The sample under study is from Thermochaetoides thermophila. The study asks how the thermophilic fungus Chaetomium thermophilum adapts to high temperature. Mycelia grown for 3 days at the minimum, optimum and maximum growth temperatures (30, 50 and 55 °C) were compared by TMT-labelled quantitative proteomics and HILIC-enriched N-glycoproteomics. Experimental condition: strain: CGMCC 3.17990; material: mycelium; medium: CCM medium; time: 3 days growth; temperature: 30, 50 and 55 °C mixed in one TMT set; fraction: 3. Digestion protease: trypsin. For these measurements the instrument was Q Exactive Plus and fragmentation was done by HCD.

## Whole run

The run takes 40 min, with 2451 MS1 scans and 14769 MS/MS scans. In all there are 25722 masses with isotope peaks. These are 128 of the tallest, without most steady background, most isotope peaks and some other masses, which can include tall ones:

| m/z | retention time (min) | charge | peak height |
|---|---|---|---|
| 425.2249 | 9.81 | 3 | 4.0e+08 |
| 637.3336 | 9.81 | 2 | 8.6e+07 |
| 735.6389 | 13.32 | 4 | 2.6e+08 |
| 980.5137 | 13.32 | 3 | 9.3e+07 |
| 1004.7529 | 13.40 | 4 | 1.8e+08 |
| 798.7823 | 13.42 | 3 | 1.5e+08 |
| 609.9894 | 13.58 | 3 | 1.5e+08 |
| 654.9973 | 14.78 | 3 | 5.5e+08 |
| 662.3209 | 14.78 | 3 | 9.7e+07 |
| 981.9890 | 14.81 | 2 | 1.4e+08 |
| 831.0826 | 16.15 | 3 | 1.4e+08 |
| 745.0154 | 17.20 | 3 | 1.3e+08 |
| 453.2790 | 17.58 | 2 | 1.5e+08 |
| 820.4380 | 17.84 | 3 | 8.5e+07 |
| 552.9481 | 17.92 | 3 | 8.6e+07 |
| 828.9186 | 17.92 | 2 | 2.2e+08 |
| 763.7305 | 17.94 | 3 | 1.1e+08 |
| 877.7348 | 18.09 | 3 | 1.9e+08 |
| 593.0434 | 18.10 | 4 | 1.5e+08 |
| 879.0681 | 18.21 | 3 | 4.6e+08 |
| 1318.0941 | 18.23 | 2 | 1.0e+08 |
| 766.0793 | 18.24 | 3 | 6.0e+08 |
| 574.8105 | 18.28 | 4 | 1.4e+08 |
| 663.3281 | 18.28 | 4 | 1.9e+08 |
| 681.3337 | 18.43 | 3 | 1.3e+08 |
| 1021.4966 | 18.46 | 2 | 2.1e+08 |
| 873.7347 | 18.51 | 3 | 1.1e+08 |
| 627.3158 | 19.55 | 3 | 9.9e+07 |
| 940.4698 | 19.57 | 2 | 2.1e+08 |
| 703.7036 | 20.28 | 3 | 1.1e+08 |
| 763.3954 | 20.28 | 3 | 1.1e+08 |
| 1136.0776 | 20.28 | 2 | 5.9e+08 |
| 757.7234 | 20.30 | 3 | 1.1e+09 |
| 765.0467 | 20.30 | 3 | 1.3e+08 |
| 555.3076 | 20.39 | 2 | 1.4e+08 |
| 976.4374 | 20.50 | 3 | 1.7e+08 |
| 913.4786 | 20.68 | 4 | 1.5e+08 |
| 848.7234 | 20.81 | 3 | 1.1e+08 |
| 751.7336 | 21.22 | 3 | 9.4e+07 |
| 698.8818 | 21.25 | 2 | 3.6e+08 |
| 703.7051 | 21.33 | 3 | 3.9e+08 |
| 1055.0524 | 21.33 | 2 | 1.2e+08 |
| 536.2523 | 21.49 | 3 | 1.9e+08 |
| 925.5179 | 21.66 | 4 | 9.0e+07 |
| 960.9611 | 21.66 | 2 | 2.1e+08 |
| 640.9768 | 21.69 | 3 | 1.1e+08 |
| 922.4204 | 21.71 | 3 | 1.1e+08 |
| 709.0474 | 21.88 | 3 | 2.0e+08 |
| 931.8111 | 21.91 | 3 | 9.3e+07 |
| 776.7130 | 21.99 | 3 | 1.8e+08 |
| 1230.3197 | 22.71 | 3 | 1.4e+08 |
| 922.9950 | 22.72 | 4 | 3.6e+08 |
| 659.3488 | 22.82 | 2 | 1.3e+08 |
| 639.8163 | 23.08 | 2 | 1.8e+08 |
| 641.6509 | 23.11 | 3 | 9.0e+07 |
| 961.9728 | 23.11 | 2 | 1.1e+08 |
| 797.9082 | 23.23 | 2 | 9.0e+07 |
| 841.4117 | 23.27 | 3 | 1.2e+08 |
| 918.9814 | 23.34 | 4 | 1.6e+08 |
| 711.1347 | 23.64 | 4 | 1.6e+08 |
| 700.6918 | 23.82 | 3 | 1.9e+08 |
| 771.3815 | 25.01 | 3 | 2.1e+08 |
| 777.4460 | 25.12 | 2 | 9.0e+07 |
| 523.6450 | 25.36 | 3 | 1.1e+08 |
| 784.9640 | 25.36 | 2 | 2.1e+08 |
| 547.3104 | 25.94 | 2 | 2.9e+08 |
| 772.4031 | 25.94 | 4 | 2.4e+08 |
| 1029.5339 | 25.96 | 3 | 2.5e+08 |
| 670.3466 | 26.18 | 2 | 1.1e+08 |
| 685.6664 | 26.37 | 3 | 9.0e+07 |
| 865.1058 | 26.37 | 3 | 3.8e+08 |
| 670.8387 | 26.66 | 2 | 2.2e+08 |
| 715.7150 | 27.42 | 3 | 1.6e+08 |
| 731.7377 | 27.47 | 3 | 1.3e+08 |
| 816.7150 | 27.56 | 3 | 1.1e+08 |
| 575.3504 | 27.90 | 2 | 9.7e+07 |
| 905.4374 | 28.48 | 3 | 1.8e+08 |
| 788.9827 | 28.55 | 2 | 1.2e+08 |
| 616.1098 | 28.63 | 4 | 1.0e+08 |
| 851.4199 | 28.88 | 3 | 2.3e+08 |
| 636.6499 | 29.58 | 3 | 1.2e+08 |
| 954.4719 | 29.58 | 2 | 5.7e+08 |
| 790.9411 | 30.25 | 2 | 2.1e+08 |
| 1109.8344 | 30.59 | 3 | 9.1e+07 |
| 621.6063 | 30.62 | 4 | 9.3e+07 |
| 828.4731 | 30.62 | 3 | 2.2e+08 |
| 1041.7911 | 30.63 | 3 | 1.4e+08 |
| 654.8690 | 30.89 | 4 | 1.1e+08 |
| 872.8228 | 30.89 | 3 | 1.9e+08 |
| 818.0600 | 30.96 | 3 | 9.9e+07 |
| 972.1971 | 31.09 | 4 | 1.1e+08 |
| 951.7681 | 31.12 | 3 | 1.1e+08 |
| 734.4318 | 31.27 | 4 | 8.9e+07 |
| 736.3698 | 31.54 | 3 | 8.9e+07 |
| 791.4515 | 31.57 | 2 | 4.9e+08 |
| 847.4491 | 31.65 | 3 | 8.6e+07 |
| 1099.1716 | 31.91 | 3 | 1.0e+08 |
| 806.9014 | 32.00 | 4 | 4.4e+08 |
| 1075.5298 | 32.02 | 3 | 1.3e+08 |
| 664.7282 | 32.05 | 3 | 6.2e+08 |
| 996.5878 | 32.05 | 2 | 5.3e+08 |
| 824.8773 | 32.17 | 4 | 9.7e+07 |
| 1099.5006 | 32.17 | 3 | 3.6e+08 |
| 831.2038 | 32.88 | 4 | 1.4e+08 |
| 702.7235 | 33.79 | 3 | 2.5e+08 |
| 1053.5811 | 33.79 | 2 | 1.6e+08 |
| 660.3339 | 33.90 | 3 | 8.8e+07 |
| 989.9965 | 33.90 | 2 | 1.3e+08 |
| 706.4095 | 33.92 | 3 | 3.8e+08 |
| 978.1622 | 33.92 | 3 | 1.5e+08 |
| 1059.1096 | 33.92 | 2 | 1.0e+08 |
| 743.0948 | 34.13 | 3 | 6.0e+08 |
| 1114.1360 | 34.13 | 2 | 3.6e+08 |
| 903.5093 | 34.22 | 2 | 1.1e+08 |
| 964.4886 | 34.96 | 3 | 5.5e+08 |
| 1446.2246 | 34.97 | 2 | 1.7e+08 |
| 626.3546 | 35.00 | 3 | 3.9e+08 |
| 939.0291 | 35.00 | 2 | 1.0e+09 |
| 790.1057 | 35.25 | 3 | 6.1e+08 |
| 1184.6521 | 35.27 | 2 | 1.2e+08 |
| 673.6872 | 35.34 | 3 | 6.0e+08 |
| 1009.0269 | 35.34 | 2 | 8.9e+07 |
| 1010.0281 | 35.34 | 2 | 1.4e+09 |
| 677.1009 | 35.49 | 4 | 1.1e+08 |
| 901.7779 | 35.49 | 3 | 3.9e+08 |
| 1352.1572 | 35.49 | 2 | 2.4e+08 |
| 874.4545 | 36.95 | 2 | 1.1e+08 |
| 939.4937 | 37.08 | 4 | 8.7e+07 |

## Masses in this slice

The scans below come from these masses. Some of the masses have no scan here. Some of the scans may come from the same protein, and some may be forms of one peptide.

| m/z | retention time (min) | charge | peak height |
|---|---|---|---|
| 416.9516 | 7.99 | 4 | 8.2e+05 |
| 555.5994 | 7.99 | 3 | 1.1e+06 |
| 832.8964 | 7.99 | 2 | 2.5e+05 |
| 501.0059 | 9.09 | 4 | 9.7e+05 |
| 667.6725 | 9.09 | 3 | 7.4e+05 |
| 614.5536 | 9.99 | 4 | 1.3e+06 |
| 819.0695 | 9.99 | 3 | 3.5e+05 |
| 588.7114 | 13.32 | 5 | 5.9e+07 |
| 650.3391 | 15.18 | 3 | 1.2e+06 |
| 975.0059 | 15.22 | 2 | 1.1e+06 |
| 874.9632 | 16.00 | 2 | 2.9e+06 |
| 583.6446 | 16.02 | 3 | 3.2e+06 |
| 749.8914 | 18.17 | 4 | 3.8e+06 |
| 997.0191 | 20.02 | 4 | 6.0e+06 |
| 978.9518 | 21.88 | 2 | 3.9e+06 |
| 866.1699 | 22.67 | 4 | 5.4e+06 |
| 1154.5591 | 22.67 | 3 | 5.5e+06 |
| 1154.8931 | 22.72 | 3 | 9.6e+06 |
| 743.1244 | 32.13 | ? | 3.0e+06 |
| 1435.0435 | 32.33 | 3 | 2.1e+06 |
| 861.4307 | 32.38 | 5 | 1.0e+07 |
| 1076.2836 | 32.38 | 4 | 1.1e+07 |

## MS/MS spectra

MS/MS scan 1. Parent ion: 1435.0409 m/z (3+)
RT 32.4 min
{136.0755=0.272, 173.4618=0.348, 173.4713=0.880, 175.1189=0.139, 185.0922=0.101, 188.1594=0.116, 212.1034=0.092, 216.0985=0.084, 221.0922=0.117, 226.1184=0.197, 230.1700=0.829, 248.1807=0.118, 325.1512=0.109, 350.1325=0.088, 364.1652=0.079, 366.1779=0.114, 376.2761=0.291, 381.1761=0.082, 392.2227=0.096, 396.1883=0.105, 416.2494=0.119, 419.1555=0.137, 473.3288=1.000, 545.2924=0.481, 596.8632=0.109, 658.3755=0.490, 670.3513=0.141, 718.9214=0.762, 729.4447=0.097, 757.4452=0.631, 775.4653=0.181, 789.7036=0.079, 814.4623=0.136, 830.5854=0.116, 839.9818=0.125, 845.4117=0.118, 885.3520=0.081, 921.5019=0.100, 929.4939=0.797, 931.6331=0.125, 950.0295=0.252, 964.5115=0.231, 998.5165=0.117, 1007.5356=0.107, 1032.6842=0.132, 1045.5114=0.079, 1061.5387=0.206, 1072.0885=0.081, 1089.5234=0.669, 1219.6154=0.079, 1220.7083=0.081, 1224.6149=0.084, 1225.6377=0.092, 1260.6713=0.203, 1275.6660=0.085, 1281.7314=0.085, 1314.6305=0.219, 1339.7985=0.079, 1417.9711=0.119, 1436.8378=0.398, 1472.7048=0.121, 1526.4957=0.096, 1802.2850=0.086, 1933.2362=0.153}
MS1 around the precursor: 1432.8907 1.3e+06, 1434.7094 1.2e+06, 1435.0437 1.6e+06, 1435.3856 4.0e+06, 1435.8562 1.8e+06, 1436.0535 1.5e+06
What each peak is:
376.2761,y1 +K[TMT6plex]
473.3288,y2 +P
830.5854,y3 +K[TMT6plex]
931.6331,y4 +T
1032.6842,y5 +T
596.8632,y6++ +C[Carbamidomethyl]
1436.8378,y8 +PF
718.9214,y8++
775.4653,y9++ +L
839.9818,y10++ +E
950.0295,y12++ +GY
1007.5356,y13++ +N[Deamidated]
416.2494,b1 +[TMT6plex]-W
545.2924,b2 +E
658.3755,b3 +L
757.4452,b4 +V
814.4623,b5 +G
929.4939,b6 +D
1089.5234,b7 +C[Carbamidomethyl]
1314.6305,b9 +PQ
1472.7048,b11 +GT
729.4447,a4
216.0985,int TN
221.0922,int GY
226.1184,int PQ
350.1325,int GYE
964.5115,int PFC[Carbamidomethyl]TTK[TMT6plex]
136.0755,imm. Y
230.1700,cleaved tag
Proposed sequence: [TMT6plex]-WELVGDC[Carbamidomethyl]PQGTEC[Carbamidomethyl]TNLAQN[Deamidated]GYELPFC[Carbamidomethyl]TTK[TMT6plex]PK[TMT6plex] selected as M+1 - tentative, 50% or [TMT6plex]-WELVGDC[Carbamidomethyl]PQGTEC[Carbamidomethyl]TN[Deamidated]LAQN[Deamidated]GYELPFC[Carbamidomethyl]TTK[TMT6plex]PK[TMT6plex] - doubtful, 20% or [TMT6plex]-WELVGDC[Carbamidomethyl]PQGTEC[Carbamidomethyl]TNLAQ[Deamidated]N[Deamidated]GYELPFC[Carbamidomethyl]TTK[TMT6plex]PK[TMT6plex] - doubtful, 10%
Source protein: C3H1-type domain-containing protein (CTHT_0018490, G0S2U2, Chaetomium thermophilum)

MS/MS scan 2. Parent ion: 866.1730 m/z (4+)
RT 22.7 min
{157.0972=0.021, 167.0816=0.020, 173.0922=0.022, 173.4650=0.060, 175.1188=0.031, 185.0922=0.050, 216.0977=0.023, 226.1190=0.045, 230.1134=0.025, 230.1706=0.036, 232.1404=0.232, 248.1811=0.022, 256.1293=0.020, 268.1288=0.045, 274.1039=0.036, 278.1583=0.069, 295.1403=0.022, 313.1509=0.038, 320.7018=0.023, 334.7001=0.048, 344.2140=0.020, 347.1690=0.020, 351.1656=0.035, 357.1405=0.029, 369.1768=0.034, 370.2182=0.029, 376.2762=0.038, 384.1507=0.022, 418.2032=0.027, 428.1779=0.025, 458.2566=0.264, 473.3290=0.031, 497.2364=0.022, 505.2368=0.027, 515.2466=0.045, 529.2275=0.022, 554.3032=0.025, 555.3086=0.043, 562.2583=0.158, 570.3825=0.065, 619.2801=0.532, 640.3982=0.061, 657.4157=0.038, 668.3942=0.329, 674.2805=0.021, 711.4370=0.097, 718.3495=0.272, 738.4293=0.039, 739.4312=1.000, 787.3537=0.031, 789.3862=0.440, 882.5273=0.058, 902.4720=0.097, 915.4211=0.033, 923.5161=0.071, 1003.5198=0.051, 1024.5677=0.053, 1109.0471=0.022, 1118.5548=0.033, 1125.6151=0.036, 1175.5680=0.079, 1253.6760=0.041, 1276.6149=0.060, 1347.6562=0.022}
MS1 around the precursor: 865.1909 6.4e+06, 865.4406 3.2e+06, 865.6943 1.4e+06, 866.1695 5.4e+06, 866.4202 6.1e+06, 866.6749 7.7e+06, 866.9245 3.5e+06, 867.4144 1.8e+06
What each peak is:
175.1188,y1 +R
232.1404,y2 +G
347.1690,y3 +D
418.2032,y4 +A
505.2368,y5 +S
562.2583,y6 +G
619.2801,y7 +G
718.3495,y8 +V
789.3862,y9 +A
902.4720,y10 +I
1003.5198,y11 +T
1118.5548,y12 +D
1175.5680,y13 +G
1276.6149,y14 +T
1347.6562,y15 +A
344.2140,b1 +[TMT6plex]-N
458.2566,b2 +N
555.3086,b3 +P
668.3942,b4 +L
739.4312,b5 +A
923.5161,b7 +PS
1024.5677,b8 +T
1125.6151,b9 +T
1253.6760,b10 +Q
351.1656,y8-NH3++
640.3982,a4
711.4370,a5
157.0972,int VG
167.0816,int PS-H2O
173.0922,int TA
185.0922,int PS
216.0977,int QS
230.1134,int TQ
256.1293,int APS
274.1039,int DGT
515.2466,int PSTTQ
230.1706,cleaved tag
Proposed sequence: [TMT6plex]-NNPLAPSTTQSGQQSDGTTATGDTIAVGGSADGR - confident, 99%
Source protein: Transcription initiation factor TFIID subunit-like protein (CTHT_0068280, G0SH10, Chaetomium thermophilum)

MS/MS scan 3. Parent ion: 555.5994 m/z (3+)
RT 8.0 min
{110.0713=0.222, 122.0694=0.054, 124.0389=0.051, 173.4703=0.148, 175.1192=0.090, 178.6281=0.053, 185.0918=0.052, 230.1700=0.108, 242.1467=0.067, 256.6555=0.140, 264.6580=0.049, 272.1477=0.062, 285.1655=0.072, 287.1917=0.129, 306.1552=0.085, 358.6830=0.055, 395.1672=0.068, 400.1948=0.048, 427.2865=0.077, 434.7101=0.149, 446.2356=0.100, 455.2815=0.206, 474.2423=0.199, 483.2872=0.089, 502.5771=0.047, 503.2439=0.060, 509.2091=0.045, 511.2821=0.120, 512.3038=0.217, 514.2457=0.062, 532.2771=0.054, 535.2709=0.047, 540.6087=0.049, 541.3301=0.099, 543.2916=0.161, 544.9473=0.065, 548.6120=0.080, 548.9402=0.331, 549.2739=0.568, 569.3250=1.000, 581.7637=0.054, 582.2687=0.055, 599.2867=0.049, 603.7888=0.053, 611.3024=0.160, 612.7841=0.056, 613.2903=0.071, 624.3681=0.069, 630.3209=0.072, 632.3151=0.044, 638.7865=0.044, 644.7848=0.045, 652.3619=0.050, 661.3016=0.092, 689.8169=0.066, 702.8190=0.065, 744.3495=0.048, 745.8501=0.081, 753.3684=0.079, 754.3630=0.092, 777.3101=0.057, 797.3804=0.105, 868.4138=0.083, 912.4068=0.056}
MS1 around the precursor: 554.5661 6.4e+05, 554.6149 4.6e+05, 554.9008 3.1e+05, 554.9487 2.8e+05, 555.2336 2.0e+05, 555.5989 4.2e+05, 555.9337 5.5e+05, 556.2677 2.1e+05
What each peak is:
175.1192,y1 +R
474.2423,y4 +GQN
611.3024,y5 +H
306.1552,y5++
797.3804,y6 +W
912.4068,y7 +D
511.2821,b3 +[TMT6plex]-SGH
868.4138,b6 +QND
434.7101,b6++
400.1948,y3-NH3
483.2872,a3
110.0713,imm. H
230.1700,cleaved tag
Proposed sequence: [TMT6plex]-SGHQNDWHGQNR - confident, 99%
Source protein: ATP-dependent RNA helicase DHH1 (CTHT_0018310, G0S2S5, Chaetomium thermophilum)

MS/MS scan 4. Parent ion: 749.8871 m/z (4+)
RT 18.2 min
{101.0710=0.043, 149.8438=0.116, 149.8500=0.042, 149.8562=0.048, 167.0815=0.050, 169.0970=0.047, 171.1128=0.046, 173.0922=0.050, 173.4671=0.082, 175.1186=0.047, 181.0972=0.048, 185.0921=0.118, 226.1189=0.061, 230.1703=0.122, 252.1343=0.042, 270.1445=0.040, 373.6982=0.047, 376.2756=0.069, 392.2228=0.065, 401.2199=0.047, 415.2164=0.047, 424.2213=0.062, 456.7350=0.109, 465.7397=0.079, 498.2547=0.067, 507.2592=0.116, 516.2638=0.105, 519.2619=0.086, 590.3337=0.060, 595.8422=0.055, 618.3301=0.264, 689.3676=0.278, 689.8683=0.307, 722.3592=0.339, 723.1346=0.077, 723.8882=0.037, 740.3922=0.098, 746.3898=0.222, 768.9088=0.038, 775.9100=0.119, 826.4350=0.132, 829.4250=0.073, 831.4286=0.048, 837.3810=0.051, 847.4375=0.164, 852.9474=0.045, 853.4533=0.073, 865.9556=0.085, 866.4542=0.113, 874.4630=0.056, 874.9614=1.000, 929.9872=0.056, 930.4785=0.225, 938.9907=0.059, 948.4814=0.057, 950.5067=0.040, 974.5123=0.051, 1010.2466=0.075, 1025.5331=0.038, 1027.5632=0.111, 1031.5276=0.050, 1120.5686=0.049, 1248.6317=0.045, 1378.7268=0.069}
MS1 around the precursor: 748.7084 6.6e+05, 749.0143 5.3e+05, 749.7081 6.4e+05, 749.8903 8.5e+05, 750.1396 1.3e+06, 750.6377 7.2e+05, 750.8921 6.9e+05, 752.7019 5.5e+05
What each peak is:
175.1186,y1 +R
722.3592,y7
837.3810,y8 +D
1378.7268,y11 +PSK[TMT6plex]
689.8683,y11++
740.3922,y12++ +T
775.9100,y13++ +A
826.4350,y14++ +T
874.9614,y15++ +P
938.9907,y16++ +Q
974.5123,y17++ +A
519.2619,b3 +[TMT6plex]-DSS
618.3301,b4 +V
689.3676,b5 +A
746.3898,b6 +G
847.4375,b7 +T
948.4814,b8 +T
1120.5686,b10 +TA
1248.6317,b11 +Q
865.9556,y15-H2O++
866.4542,y15-NH3++
929.9872,y16-H2O++
829.4250,b7-H2O
930.4785,b8-H2O
1031.5276,b9-H2O
590.3337,a4
167.0815,int PS-H2O
171.1128,int VA
173.0922,int TA
185.0921,int PS
226.1189,int QP
252.1343,int PTA-H2O
270.1445,int PTA
101.0710,imm. Q
230.1703,cleaved tag
Proposed sequence: [TMT6plex]-DSSVAGTTTAQPTATPSK[TMT6plex]DGQGTFGR - confident, 99%
Source protein: Nucleoporin NIC96 (NIC96, G0S024, Chaetomium thermophilum)

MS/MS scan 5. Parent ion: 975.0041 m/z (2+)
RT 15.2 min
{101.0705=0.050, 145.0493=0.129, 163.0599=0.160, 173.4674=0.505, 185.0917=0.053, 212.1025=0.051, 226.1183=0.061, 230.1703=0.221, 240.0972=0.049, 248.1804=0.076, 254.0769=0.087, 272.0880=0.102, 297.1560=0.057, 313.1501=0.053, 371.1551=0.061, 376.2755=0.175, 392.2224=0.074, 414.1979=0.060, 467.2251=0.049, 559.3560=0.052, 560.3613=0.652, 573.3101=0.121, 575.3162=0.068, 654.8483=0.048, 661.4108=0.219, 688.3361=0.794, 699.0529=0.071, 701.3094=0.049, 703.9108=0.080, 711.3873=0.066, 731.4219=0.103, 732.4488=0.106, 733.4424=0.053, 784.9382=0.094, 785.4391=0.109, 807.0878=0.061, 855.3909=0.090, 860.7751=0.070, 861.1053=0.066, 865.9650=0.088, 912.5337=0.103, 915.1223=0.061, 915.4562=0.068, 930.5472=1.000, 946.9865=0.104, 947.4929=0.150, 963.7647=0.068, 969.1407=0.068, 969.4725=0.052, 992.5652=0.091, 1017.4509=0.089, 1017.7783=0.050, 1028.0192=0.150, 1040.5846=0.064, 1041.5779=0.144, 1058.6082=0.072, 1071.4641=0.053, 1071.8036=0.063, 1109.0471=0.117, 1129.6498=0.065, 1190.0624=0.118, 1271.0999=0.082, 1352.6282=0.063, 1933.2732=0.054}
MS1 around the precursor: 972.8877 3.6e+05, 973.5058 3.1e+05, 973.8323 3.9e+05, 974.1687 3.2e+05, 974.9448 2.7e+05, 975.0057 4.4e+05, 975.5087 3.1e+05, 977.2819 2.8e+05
What each peak is:
376.2755,y1 +K[TMT6plex]
560.3613,y3 +PS
661.4108,y4 +T
732.4488,y5 +A
930.5472,y7 +PT
1058.6082,y8 +Q
1129.6498,y9 +A
912.5337,y7-H2O
1040.5846,y8-H2O
1041.5779,y8-NH3
272.0880,b3-H2O
371.1551,b4-H2O
701.3094,b8-H2O
297.1560,int AQP
101.0705,imm. Q
230.1703,cleaved tag
Proposed sequence: DSSVAGTTTAQPTATPSK[TMT6plex] - fairly confident, 90%
Source protein: Nucleoporin NIC96 (NIC96, G0S024, Chaetomium thermophilum)

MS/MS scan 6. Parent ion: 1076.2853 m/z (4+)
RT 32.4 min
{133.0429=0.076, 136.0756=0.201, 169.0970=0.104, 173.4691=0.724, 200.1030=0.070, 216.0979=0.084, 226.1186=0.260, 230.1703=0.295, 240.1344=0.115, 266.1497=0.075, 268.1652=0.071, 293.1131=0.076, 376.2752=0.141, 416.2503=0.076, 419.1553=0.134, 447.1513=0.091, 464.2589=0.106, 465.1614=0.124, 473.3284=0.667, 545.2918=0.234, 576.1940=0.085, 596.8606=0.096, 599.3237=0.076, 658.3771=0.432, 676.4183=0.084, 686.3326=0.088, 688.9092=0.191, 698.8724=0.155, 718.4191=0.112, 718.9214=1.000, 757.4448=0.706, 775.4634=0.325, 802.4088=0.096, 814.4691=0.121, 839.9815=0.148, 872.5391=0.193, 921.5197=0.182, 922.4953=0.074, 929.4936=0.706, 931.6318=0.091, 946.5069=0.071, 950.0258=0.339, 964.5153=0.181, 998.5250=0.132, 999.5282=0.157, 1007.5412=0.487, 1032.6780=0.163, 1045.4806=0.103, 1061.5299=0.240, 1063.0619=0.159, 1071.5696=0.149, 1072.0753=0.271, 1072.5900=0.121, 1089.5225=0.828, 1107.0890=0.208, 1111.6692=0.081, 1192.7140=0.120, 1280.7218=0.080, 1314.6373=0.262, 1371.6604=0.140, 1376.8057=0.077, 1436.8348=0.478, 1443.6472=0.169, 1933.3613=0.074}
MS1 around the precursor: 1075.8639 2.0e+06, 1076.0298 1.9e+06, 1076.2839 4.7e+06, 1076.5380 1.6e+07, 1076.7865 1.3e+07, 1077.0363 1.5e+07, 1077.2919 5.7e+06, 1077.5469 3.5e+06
What each peak is:
376.2752,y1 +K[TMT6plex]
473.3284,y2 +P
931.6318,y4 +TK[TMT6plex]
1032.6780,y5 +T
1192.7140,y6 +C[Carbamidomethyl]
596.8606,y6++
1436.8348,y8 +PF
718.9214,y8++
775.4634,y9++ +L
839.9815,y10++ +E
921.5197,y11++ +Y
950.0258,y12++ +G
1007.5412,y13++ +N[Deamidated]
1071.5696,y14++ +Q
1107.0890,y15++ +A
416.2503,b1 +[TMT6plex]-W
545.2918,b2 +E
658.3771,b3 +L
757.4448,b4 +V
814.4691,b5 +G
929.4936,b6 +D
1089.5225,b7 +C[Carbamidomethyl]
1314.6373,b9 +PQ
1371.6604,b10 +G
1063.0619,y14-NH3++
1061.5299,a7
200.1030,int AQ
216.0979,int TN
226.1186,int PQ
293.1131,int YE
465.1614,int N[Deamidated]GYE
964.5153,int PFC[Carbamidomethyl]TTK[TMT6plex]
133.0429,imm. C(cam)
136.0756,imm. Y
230.1703,cleaved tag
1072.0753,y14++ isotope
Proposed sequence: [TMT6plex]-WELVGDC[Carbamidomethyl]PQGTEC[Carbamidomethyl]TNLAQN[Deamidated]GYELPFC[Carbamidomethyl]TTK[TMT6plex]PK[TMT6plex] - confident, 98%
Source protein: C3H1-type domain-containing protein (CTHT_0018490, G0S2U2, Chaetomium thermophilum)

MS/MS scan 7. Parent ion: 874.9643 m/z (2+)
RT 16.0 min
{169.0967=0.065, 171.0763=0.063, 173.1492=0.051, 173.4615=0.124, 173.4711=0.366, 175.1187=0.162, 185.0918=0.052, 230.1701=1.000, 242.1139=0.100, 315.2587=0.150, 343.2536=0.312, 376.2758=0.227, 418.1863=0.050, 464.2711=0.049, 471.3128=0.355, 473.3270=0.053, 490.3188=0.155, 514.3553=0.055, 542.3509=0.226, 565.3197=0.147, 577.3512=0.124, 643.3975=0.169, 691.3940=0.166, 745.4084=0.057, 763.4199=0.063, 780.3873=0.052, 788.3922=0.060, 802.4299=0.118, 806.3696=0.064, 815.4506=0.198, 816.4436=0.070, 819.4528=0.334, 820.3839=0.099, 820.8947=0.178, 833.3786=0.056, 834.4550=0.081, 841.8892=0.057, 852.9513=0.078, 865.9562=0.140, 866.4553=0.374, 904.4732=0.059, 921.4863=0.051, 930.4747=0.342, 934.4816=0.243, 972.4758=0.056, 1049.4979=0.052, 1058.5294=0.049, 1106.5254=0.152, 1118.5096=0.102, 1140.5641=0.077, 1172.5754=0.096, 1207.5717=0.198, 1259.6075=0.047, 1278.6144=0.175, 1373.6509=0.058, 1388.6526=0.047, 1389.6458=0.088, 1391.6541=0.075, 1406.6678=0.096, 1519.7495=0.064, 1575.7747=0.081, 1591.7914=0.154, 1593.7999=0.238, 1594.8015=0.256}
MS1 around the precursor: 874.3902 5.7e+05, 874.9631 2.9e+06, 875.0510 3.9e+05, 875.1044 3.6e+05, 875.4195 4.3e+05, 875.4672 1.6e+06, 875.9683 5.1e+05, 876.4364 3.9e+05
What each peak is:
376.2758,y1 +K[TMT6plex]
490.3188,y2 +N
577.3512,y3 +S
691.3940,y4 +N
819.4528,y5 +Q
934.4816,y6 +D
1049.4979,y7 +D
1106.5254,y8 +G
1207.5717,y9 +T
1278.6144,y10 +A
1406.6678,y11 +Q
343.2536,b1 +[TMT6plex]-L
471.3128,b2 +Q
542.3509,b3 +A
643.3975,b4 +T
815.4506,b6 +GD
930.4747,b7 +D
1058.5294,b8 +Q
1172.5754,b9 +N
1259.6075,b10 +S
1373.6509,b11 +N
802.4299,y5-NH3
1388.6526,y11-H2O
1389.6458,y11-NH3
315.2587,a1
514.3553,a3
865.9562,parent-H2O++
866.4553,parent-NH3++
230.1701,cleaved tag
Proposed sequence: [TMT6plex]-LQATGDDQNSNK[TMT6plex] - confident, 99%
Source protein: GrpE protein homolog (CTHT_0016060, G0S257, Chaetomium thermophilum)

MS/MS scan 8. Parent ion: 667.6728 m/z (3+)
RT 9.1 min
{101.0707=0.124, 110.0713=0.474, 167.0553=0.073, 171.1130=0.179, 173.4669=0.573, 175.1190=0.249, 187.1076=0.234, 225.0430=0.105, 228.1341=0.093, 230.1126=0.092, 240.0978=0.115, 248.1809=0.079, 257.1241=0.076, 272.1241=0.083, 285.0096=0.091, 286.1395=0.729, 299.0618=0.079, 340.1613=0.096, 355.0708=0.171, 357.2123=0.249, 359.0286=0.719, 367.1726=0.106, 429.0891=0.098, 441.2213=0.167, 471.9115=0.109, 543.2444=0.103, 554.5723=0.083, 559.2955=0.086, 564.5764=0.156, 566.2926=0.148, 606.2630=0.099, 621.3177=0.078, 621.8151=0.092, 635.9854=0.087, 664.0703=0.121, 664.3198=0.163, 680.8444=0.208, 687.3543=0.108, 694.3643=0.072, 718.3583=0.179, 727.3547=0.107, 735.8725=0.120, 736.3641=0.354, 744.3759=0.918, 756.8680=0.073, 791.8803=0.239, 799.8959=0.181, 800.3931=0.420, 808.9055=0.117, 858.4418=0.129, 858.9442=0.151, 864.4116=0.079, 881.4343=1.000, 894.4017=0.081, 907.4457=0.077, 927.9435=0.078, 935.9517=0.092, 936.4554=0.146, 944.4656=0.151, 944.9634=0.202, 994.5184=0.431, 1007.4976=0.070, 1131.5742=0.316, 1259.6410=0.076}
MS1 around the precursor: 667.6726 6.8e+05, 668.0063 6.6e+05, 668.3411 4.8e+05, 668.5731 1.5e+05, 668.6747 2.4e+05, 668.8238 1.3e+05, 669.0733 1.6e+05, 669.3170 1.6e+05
What each peak is:
175.1190,y1 +R
559.2955,y4 +QQQ
687.3543,y5 +Q
744.3759,y6 +G
881.4343,y7 +H
441.2213,y7++
994.5184,y8 +L
1131.5742,y9 +H
566.2926,y9++
1259.6410,y10 +Q
680.8444,y11++ +T
808.9055,y13++ +QQ
858.4418,y14++ +V
944.4656,y16++ +GD
171.1130,b2 +LG
286.1395,b3 +D
1007.4976,b9
727.3547,y6-NH3
864.4116,y7-NH3
621.8151,y10-NH3++
735.8725,y12-H2O++
736.3641,y12-NH3++
799.8959,y13-H2O++
800.3931,y13-NH3++
907.4457,y15-NH3++
935.9517,y16-NH3++
228.1341,int VQ
230.1126,int QT
257.1241,int QQ
272.1241,int GDV
367.1726,int TQH
101.0707,imm. Q
110.0713,imm. H
858.9442,y14++ isotope
936.4554,y16-NH3++ isotope
944.9634,y16++ isotope
Proposed sequence: LGDVQQTQHLHGQQQQR - confident, 99%
Source protein: Putative phosphatidylinositol 4,5-bisphosphate protein (CTHT_0048290, G0SAZ0, Chaetomium thermophilum)

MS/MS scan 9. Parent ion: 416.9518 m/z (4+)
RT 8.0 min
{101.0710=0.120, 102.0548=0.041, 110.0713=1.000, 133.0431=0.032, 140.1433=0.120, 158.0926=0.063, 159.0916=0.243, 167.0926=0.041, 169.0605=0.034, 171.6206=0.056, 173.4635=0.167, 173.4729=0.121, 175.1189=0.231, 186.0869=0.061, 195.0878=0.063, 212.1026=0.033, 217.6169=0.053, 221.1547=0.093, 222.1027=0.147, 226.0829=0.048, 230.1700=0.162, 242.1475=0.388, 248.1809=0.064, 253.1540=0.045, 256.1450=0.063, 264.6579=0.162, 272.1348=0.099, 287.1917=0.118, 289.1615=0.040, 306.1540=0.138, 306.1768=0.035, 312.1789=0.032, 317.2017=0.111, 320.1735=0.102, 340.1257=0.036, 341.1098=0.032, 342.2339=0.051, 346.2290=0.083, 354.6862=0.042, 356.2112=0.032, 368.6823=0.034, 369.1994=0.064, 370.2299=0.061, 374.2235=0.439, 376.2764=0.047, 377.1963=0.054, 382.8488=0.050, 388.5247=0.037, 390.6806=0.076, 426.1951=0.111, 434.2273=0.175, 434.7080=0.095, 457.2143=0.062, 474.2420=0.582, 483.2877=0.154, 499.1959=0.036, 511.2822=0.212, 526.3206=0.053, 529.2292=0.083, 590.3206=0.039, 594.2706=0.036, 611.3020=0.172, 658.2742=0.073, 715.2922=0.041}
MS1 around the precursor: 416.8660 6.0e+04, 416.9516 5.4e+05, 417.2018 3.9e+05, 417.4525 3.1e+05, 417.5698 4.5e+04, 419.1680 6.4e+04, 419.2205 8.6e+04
Same neutral mass as scan 3, in a different charge state and at about the same time. Shared peaks include that scan's b3, b6++, y1, y4, y5 and y5++.
What each peak is:
175.1189,y1 +R
289.1615,y2 +N
474.2420,y4 +GQ
611.3020,y5 +H
306.1540,y5++
317.2017,b1 +[TMT6plex]-S
374.2235,b2 +G
511.2822,b3 +H
256.1450,b3++
320.1735,b4++ +Q
377.1963,b5++ +N
434.7080,b6++ +D
158.0926,y1-NH3
272.1348,y2-NH3
457.2143,y4-NH3
594.2706,y5-NH3
390.6806,y6-NH3++
356.2112,b2-H2O
368.6823,b5-NH3++
426.1951,b6-NH3++
346.2290,a2
483.2877,a3
167.0926,int GH-CO
186.0869,int GQ
195.0878,int GH
101.0710,imm. Q
110.0713,imm. H
159.0916,imm. W
230.1700,cleaved tag
Proposed sequence: [TMT6plex]-SGHQNDWHGQNR - confident, 99%
Source protein: ATP-dependent RNA helicase DHH1 (CTHT_0018310, G0S2S5, Chaetomium thermophilum)

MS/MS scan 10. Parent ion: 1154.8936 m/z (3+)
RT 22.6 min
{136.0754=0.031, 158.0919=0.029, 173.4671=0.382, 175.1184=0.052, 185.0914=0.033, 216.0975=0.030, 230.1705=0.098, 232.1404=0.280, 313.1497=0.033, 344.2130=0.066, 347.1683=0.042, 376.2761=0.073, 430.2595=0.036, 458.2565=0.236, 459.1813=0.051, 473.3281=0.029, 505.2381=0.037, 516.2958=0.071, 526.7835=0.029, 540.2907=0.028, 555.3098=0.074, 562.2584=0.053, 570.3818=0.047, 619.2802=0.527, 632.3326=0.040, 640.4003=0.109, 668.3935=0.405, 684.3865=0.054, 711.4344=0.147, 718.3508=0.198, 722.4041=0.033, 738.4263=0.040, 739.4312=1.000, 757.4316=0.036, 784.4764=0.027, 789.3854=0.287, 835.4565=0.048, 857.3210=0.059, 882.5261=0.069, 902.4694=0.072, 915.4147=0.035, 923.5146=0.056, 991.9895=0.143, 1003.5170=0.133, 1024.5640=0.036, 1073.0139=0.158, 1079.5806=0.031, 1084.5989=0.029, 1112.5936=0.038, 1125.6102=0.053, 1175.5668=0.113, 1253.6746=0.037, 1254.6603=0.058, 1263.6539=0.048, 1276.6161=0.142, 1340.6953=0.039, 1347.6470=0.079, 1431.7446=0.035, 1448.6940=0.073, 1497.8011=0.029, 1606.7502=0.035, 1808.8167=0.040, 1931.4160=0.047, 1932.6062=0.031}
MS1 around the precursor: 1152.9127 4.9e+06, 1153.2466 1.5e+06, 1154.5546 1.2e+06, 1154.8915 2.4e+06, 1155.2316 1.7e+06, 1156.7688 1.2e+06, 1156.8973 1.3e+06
What each peak is:
175.1184,y1 +R
232.1404,y2 +G
347.1683,y3 +D
505.2381,y5 +SA
562.2584,y6 +G
619.2802,y7 +G
718.3508,y8 +V
789.3854,y9 +A
902.4694,y10 +I
1003.5170,y11 +T
1175.5668,y13 +GD
1276.6161,y14 +T
1347.6470,y15 +A
1448.6940,y16 +T
1808.8167,y20
344.2130,b1 +[TMT6plex]-N
458.2565,b2 +N
555.3098,b3 +P
668.3935,b4 +L
739.4312,b5 +A
923.5146,b7 +PS
1024.5640,b8 +T
1125.6102,b9 +T
1253.6746,b10 +Q
1340.6953,b11 +S
158.0919,y1-NH3
722.4041,b5-NH3
430.2595,a2
640.4003,a4
711.4344,a5
185.0914,int PS
216.0975,int QS
459.1813,int QQSD
230.1705,cleaved tag
Proposed sequence: [TMT6plex]-NNPLAPSTTQSGQQSDGTTATGDTIAVGGSADGR selected as M+1 - fairly confident, 95%
Source protein: Transcription initiation factor TFIID subunit-like protein (CTHT_0068280, G0SH10, Chaetomium thermophilum)

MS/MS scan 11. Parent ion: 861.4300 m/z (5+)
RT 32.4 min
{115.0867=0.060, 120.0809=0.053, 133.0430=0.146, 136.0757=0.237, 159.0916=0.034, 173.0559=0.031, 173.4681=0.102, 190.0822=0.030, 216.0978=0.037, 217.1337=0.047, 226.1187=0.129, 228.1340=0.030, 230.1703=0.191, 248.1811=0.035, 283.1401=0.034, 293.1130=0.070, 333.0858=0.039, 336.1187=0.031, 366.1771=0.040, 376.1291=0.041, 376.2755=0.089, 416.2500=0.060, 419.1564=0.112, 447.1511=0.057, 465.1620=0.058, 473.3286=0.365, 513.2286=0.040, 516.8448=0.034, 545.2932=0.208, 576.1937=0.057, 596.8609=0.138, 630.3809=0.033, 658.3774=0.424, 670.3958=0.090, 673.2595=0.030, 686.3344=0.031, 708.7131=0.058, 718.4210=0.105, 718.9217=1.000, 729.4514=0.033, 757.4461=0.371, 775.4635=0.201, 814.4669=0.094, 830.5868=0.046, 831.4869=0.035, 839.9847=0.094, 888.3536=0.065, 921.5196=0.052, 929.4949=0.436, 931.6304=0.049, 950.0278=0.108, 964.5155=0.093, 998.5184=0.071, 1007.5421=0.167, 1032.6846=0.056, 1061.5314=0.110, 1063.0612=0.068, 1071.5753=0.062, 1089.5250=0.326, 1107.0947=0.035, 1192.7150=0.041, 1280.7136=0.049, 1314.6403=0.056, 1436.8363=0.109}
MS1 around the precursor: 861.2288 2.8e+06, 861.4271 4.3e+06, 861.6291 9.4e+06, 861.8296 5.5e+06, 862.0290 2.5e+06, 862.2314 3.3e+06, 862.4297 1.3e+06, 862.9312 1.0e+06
What each peak is:
376.2755,y1 +K[TMT6plex]
473.3286,y2 +P
830.5868,y3 +K[TMT6plex]
931.6304,y4 +T
1032.6846,y5 +T
516.8448,y5++
1192.7150,y6 +C[Carbamidomethyl]
596.8609,y6++
670.3958,y7++ +F
1436.8363,y8 +P
718.9217,y8++
775.4635,y9++ +L
839.9847,y10++ +E
921.5196,y11++ +Y
950.0278,y12++ +G
1007.5421,y13++ +N[Deamidated]
1071.5753,y14++ +Q
1107.0947,y15++ +A
416.2500,b1 +[TMT6plex]-W
545.2932,b2 +E
658.3774,b3 +L
757.4461,b4 +V
814.4669,b5 +G
929.4949,b6 +D
1089.5250,b7 +C[Carbamidomethyl]
1314.6403,b9 +PQ
1063.0612,y14-NH3++
630.3809,a3
729.4514,a4
1061.5314,a7
173.0559,int GD
216.0978,int TN
226.1187,int PQ
228.1340,int NL
283.1401,int PQG
293.1130,int YE
333.0858,int GDC[Carbamidomethyl]
336.1187,int N[Deamidated]GY
376.1291,int C[Carbamidomethyl]TN
465.1620,int N[Deamidated]GYE
513.2286,int PQGTE
673.2595,int PQGTEC[Carbamidomethyl]
964.5155,int PFC[Carbamidomethyl]TTK[TMT6plex]
120.0809,imm. F
133.0430,imm. C(cam)
136.0757,imm. Y
159.0916,imm. W
230.1703,cleaved tag
Proposed sequence: [TMT6plex]-WELVGDC[Carbamidomethyl]PQGTEC[Carbamidomethyl]TNLAQN[Deamidated]GYELPFC[Carbamidomethyl]TTK[TMT6plex]PK[TMT6plex] selected as M+1 - leaning, 80% or [TMT6plex]-WELVGDC[Carbamidomethyl]PQGTEC[Carbamidomethyl]TN[Deamidated]LAQN[Deamidated]GYELPFC[Carbamidomethyl]TTK[TMT6plex]PK[TMT6plex] - doubtful, 10%
The extra dalton could be deamidation or an isotope peak.
Source protein: C3H1-type domain-containing protein (CTHT_0018490, G0S2U2, Chaetomium thermophilum)

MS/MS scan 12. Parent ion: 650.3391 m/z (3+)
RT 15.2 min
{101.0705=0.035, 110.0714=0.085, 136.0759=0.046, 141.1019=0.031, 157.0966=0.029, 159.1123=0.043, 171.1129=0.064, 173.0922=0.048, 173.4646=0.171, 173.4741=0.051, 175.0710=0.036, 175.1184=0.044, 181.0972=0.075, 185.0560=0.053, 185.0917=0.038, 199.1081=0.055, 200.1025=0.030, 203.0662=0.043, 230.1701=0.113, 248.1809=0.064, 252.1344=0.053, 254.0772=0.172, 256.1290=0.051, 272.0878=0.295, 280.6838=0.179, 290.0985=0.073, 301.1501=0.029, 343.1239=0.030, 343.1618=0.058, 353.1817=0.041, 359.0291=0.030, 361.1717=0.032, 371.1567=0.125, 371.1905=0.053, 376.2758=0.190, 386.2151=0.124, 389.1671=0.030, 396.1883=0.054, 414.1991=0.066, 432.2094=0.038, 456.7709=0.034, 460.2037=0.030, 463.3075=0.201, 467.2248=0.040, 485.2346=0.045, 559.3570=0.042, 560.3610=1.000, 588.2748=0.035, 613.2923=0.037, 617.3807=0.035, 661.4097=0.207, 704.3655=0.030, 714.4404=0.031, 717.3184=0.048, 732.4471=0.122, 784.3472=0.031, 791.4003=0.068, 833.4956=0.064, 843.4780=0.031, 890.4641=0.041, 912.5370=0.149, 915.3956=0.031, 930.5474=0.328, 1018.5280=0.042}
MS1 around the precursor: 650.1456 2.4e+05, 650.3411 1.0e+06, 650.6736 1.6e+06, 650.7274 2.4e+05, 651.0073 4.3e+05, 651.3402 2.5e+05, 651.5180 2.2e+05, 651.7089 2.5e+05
Same neutral mass as scan 5, at another charge and at about the same time. Shared peaks include that scan's y1, y3, y4, y5 and y7.
What each peak is:
376.2758,y1 +K[TMT6plex]
463.3075,y2 +S
560.3610,y3 +P
280.6838,y3++
661.4097,y4 +T
732.4471,y5 +A
833.4956,y6 +T
930.5474,y7 +P
203.0662,b2 +DS
290.0985,b3 +S
389.1671,b4 +V
460.2037,b5 +A
714.4404,y5-H2O
912.5370,y7-H2O
456.7709,y7-H2O++
185.0560,b2-H2O
272.0878,b3-H2O
371.1567,b4-H2O
175.0710,a2
361.1717,a4
432.2094,a5
157.0966,int PS-CO
171.1129,int VA
173.0922,int TA
181.0972,int PT-H2O
185.0917,int PS
199.1081,int PT
200.1025,int AQ
301.1501,int TAQ
371.1905,int PTAT
101.0705,imm. Q
230.1701,cleaved tag
Proposed sequence: DSSVAGTTTAQPTATPSK[TMT6plex] - confident, 99%
Source protein: Nucleoporin NIC96 (NIC96, G0S024, Chaetomium thermophilum)

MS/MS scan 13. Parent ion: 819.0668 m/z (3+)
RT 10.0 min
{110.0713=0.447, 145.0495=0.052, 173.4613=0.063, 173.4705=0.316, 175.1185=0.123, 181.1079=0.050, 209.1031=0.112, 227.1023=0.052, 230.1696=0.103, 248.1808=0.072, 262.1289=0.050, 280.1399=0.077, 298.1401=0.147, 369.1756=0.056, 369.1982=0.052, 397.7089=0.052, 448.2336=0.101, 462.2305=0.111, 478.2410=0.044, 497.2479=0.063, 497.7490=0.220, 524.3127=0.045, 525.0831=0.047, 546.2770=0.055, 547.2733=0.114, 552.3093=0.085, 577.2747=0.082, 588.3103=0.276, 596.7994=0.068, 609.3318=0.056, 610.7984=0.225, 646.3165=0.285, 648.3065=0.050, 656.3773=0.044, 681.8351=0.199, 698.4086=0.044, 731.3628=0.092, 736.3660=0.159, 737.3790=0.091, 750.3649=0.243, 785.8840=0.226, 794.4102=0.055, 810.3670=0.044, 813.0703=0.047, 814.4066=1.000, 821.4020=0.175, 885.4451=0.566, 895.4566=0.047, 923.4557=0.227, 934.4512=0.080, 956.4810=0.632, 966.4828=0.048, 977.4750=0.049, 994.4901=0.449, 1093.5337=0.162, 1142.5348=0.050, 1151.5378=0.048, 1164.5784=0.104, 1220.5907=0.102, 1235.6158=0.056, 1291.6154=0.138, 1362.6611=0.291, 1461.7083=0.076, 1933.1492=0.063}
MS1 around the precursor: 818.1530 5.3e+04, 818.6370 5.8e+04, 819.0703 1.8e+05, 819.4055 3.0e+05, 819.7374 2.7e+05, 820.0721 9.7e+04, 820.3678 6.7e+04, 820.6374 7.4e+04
What each peak is:
175.1185,y1 +R
588.3103,y6
814.4066,y8 +PE
885.4451,y9 +A
956.4810,y10 +A
1093.5337,y11 +H
547.2733,y11++
1164.5784,y12 +A
1235.6158,y13 +A
1461.7083,y15 +PE
731.3628,y15++
552.3093,b3 +[TMT6plex]-GQH
609.3318,b4 +G
369.1982,b5++ +Q
794.4102,b6 +G
397.7089,b6++
923.4557,b7 +E
462.2305,b7++
994.4901,b8 +A
497.7490,b8++
546.2770,b9++ +P
1220.5907,b10 +E
610.7984,b10++
1291.6154,b11 +A
646.3165,b11++
1362.6611,b12 +A
681.8351,b12++
750.3649,b13++ +H
785.8840,b14++ +A
821.4020,b15++ +A
934.4512,b17++ +PE
524.3127,a3
895.4566,a7
813.0703,parent-H2O+++
181.1079,int AH-CO
209.1031,int AH
227.1023,int PE
280.1399,int AAH
298.1401,int EAP
369.1756,int APEA
577.2747,int PEAAHA
110.0713,imm. H
230.1696,cleaved tag
Proposed sequence: [TMT6plex]-GQHGQGEAPEAAHAAPEPSSAAR - confident, 99%
Source protein: cyclin-dependent kinase (CTHT_0028450, G0S7Q5, Chaetomium thermophilum)

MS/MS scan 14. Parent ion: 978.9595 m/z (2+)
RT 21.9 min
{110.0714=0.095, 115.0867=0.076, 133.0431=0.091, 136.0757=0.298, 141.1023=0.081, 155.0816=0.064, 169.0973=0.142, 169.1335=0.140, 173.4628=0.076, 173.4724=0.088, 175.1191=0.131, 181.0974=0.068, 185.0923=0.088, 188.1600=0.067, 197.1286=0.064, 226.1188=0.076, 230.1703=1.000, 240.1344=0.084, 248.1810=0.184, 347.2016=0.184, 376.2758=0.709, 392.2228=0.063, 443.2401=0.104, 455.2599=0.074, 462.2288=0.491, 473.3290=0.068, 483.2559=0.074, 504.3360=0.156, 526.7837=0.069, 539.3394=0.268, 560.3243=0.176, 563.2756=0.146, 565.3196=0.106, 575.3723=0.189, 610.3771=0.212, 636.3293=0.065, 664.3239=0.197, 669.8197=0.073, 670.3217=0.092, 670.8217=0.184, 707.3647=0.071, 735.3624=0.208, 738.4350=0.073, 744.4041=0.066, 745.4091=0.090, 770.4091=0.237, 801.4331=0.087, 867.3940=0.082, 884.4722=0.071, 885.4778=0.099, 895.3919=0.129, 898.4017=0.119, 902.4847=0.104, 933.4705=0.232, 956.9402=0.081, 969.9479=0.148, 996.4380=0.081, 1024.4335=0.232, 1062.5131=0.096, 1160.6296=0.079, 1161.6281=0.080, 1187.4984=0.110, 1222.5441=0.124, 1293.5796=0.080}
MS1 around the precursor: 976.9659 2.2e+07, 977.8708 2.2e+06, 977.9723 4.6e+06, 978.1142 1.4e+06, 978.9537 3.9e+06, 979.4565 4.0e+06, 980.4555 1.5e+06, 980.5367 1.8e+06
What each peak is:
376.2758,y1 +K[TMT6plex]
539.3394,y2 +Y
610.3771,y3 +A
770.4091,y4 +C[Carbamidomethyl]
933.4705,y5 +Y
1062.5131,y6 +E
1222.5441,y7 +C[Carbamidomethyl]
1293.5796,y8 +A
133.0431,imm. C(cam)
136.0757,imm. Y
230.1703,cleaved tag
Proposed sequence: [TMT6plex]-NDTTAC[Carbamidomethyl]EYC[Carbamidomethyl]AYK[TMT6plex] selected as M+3 - leaning, 80% or [TMT6plex]-N[Deamidated]DTTAC[Carbamidomethyl]EYC[Carbamidomethyl]AYK[TMT6plex] selected as M+2 - doubtful, 15%
The extra dalton could be deamidation or an isotope peak.
Source protein: ABC transporter domain-containing protein (CTHT_0044430, G0S939, Chaetomium thermophilum)

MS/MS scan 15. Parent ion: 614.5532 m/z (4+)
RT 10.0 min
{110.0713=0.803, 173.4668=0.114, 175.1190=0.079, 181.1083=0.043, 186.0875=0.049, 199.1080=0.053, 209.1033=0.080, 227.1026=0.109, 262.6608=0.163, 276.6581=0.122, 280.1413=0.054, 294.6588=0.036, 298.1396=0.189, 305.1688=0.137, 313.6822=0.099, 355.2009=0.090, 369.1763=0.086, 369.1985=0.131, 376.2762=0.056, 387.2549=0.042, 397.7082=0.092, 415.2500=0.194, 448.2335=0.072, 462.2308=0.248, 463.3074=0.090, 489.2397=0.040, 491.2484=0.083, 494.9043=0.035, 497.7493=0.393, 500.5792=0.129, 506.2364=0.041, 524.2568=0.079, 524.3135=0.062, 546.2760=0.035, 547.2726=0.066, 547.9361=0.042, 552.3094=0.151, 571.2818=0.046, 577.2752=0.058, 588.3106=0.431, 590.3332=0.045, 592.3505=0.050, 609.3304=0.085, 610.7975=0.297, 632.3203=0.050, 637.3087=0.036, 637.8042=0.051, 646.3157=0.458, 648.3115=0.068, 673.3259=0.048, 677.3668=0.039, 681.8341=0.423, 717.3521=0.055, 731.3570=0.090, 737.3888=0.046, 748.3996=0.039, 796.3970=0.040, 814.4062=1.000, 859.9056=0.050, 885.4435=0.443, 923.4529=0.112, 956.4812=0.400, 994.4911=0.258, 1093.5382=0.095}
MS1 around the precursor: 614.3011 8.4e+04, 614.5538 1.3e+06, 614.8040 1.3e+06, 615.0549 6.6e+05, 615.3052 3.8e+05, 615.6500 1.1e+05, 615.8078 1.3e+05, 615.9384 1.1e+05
Same neutral mass as scan 13, in a different charge state and at about the same time. Shared peaks include scan 13's y1, y6, y8, y9, y10, y11, y11++ and y15++.
What each peak is:
175.1190,y1 +R
588.3106,y6
294.6588,y6++
717.3521,y7 +E
814.4062,y8 +P
885.4435,y9 +A
956.4812,y10 +A
1093.5382,y11 +H
547.2726,y11++
731.3570,y15++
859.9056,y18++ +GEA
415.2500,b2 +[TMT6plex]-GQ
552.3094,b3 +H
276.6581,b3++
609.3304,b4 +G
305.1688,b4++
737.3888,b5 +Q
369.1985,b5++
397.7082,b6++ +G
923.4529,b7 +E
462.2308,b7++
994.4911,b8 +A
497.7493,b8++
546.2760,b9++ +P
610.7975,b10++ +E
646.3157,b11++ +A
681.8341,b12++ +A
500.5792,b13+++ +H
524.2568,b14+++ +A
547.9361,b15+++ +A
571.2818,y6-NH3
796.3970,y8-H2O
489.2397,b8-NH3++
637.3087,b11-H2O++
637.8042,b11-NH3++
673.3259,b12-NH3++
387.2549,a2
524.3135,a3
181.1083,int AH-CO
186.0875,int GQ
199.1080,int PE-CO
209.1033,int AH
227.1026,int PE
280.1413,int AAH
298.1396,int EAP
369.1763,int APEA
506.2364,int PEAAH
577.2752,int PEAAHA
110.0713,imm. H
Proposed sequence: [TMT6plex]-GQHGQGEAPEAAHAAPEPSSAAR - confident, 99%
Source protein: cyclin-dependent kinase (CTHT_0028450, G0S7Q5, Chaetomium thermophilum)

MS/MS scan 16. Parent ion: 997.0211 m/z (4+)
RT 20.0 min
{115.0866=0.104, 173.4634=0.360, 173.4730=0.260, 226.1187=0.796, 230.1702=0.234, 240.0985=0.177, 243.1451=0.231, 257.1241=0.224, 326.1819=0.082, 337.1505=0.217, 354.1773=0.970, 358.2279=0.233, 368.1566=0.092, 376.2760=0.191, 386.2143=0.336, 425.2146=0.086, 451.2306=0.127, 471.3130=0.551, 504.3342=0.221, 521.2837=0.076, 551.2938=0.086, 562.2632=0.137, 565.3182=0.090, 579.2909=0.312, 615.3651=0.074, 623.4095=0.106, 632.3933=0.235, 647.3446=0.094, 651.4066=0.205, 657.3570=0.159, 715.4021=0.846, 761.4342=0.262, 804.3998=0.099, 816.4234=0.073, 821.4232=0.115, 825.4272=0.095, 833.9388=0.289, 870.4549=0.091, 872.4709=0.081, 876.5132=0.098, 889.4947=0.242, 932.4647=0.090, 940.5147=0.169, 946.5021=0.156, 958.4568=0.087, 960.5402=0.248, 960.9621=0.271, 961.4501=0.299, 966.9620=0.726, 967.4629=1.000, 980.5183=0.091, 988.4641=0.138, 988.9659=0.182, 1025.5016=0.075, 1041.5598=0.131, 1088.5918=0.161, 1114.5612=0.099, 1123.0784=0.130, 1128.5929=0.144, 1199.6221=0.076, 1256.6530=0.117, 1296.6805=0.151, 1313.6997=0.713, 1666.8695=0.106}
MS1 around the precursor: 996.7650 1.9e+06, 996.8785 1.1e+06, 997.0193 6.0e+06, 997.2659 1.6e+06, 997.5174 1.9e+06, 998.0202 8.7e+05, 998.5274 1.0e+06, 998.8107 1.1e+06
What each peak is:
376.2760,y1 +K[TMT6plex]
504.3342,y2 +Q
632.3933,y3 +Q
761.4342,y4 +E
889.4947,y5 +Q
960.5402,y6 +A
1088.5918,y7 +Q
1313.6997,y9 +PQ
657.3570,y9++
1666.8695,y12 +PQQ
833.9388,y12++
946.5021,y14++ +PQ
1123.0784,y17++ +PQQ
358.2279,b1 +[TMT6plex]-Q
471.3130,b2 +L
715.4021,b4 +PM[Oxidation]
940.5147,b6 +PQ
1041.5598,b7 +T
1128.5929,b8 +S
1256.6530,b9 +Q
615.3651,y3-NH3
872.4709,y5-NH3
1199.6221,y8-NH3
1296.6805,y9-NH3
825.4272,y12-NH3++
1114.5612,y17-NH3++
651.4066,b4-CH4SO
876.5132,b6-CH4SO
354.1773,int PQQ
425.2146,int PQQA
451.2306,int PQQP
579.2909,int PQQPQ
230.1702,cleaved tag
Proposed sequence: [TMT6plex]-QLPM[Oxidation]PQTSQQQQVPQQPQPQQPQQAQEQQK[TMT6plex] selected as M+1 - fairly confident, 95%
Source protein: ATP-dependent RNA helicase DHH1 (CTHT_0018310, G0S2S5, Chaetomium thermophilum)

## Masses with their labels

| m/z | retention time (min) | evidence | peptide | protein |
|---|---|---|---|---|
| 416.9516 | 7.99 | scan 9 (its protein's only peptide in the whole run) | [TMT6plex]-SGHQNDWHGQNR | ATP-dependent RNA helicase DHH1 (G0S2S5) (rests on one peptide) |
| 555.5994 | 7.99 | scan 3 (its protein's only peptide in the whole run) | [TMT6plex]-SGHQNDWHGQNR | ATP-dependent RNA helicase DHH1 (G0S2S5) (rests on one peptide) |
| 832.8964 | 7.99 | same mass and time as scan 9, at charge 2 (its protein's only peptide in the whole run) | [TMT6plex]-SGHQNDWHGQNR | ATP-dependent RNA helicase DHH1 (G0S2S5) (rests on one peptide) |
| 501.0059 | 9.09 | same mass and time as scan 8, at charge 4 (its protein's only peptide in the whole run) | LGDVQQTQHLHGQQQQR | Putative phosphatidylinositol 4,5-bisphosphate protein (G0SAZ0) (rests on one peptide) |
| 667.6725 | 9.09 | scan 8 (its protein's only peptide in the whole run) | LGDVQQTQHLHGQQQQR | Putative phosphatidylinositol 4,5-bisphosphate protein (G0SAZ0) (rests on one peptide) |
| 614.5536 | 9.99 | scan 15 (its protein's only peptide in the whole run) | [TMT6plex]-GQHGQGEAPEAAHAAPEPSSAAR | cyclin-dependent kinase (G0S7Q5) (rests on one peptide) |
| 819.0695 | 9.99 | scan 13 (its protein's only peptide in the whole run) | [TMT6plex]-GQHGQGEAPEAAHAAPEPSSAAR | cyclin-dependent kinase (G0S7Q5) (rests on one peptide) |
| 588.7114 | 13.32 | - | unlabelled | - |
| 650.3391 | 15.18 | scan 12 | DSSVAGTTTAQPTATPSK[TMT6plex] | NIC96 |
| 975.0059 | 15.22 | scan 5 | DSSVAGTTTAQPTATPSK[TMT6plex] | NIC96 |
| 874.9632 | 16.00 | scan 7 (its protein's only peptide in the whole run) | [TMT6plex]-LQATGDDQNSNK[TMT6plex] | GrpE protein homolog (G0S257) (rests on one peptide) |
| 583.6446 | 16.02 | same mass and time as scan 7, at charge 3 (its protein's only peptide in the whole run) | [TMT6plex]-LQATGDDQNSNK[TMT6plex] | GrpE protein homolog (G0S257) (rests on one peptide) |
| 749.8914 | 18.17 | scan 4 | [TMT6plex]-DSSVAGTTTAQPTATPSK[TMT6plex]DGQGTFGR | NIC96 |
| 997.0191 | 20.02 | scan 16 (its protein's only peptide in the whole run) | [TMT6plex]-QLPM[Oxidation]PQTSQQQQVPQQPQPQQPQQAQEQQK[TMT6plex] selected as M+1 | ATP-dependent RNA helicase DHH1 (G0S2S5) (rests on one peptide) |
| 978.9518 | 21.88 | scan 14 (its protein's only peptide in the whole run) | [TMT6plex]-NDTTAC[Carbamidomethyl]EYC[Carbamidomethyl]AYK[TMT6plex] selected as M+3 (uncertain) | ABC transporter domain-containing protein (G0S939) (rests on one peptide) |
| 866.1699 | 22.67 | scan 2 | [TMT6plex]-NNPLAPSTTQSGQQSDGTTATGDTIAVGGSADGR | Transcription initiation factor TFIID subunit-like protein (G0SH10) |
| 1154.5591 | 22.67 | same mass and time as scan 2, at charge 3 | [TMT6plex]-NNPLAPSTTQSGQQSDGTTATGDTIAVGGSADGR | Transcription initiation factor TFIID subunit-like protein (G0SH10) |
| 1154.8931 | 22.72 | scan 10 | [TMT6plex]-NNPLAPSTTQSGQQSDGTTATGDTIAVGGSADGR selected as M+1 | Transcription initiation factor TFIID subunit-like protein (G0SH10) |
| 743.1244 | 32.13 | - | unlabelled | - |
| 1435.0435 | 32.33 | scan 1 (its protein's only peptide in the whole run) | [TMT6plex]-WELVGDC[Carbamidomethyl]PQGTEC[Carbamidomethyl]TNLAQN[Deamidated]GYELPFC[Carbamidomethyl]TTK[TMT6plex]PK[TMT6plex] selected as M+1 (modification uncertain) | C3H1-type domain-containing protein (G0S2U2) (rests on one peptide) |
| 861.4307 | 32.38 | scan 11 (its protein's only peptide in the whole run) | [TMT6plex]-WELVGDC[Carbamidomethyl]PQGTEC[Carbamidomethyl]TNLAQN[Deamidated]GYELPFC[Carbamidomethyl]TTK[TMT6plex]PK[TMT6plex] selected as M+1 (uncertain) | C3H1-type domain-containing protein (G0S2U2) (rests on one peptide) |
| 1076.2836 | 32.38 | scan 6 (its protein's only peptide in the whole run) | [TMT6plex]-WELVGDC[Carbamidomethyl]PQGTEC[Carbamidomethyl]TNLAQN[Deamidated]GYELPFC[Carbamidomethyl]TTK[TMT6plex]PK[TMT6plex] | C3H1-type domain-containing protein (G0S2U2) (rests on one peptide) |

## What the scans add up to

- Scans 3, 9 and 16: 2 peptides of ATP-dependent RNA helicase DHH1 (CTHT_0018310, G0S2S5, Chaetomium thermophilum). These scans cover residues 438-467 and 489-500 of its 554 residues.
- Scans 4, 5 and 12: 2 peptides of Nucleoporin NIC96 (NIC96, G0S024, Chaetomium thermophilum). These scans cover residues 304-329 of its 1112 residues.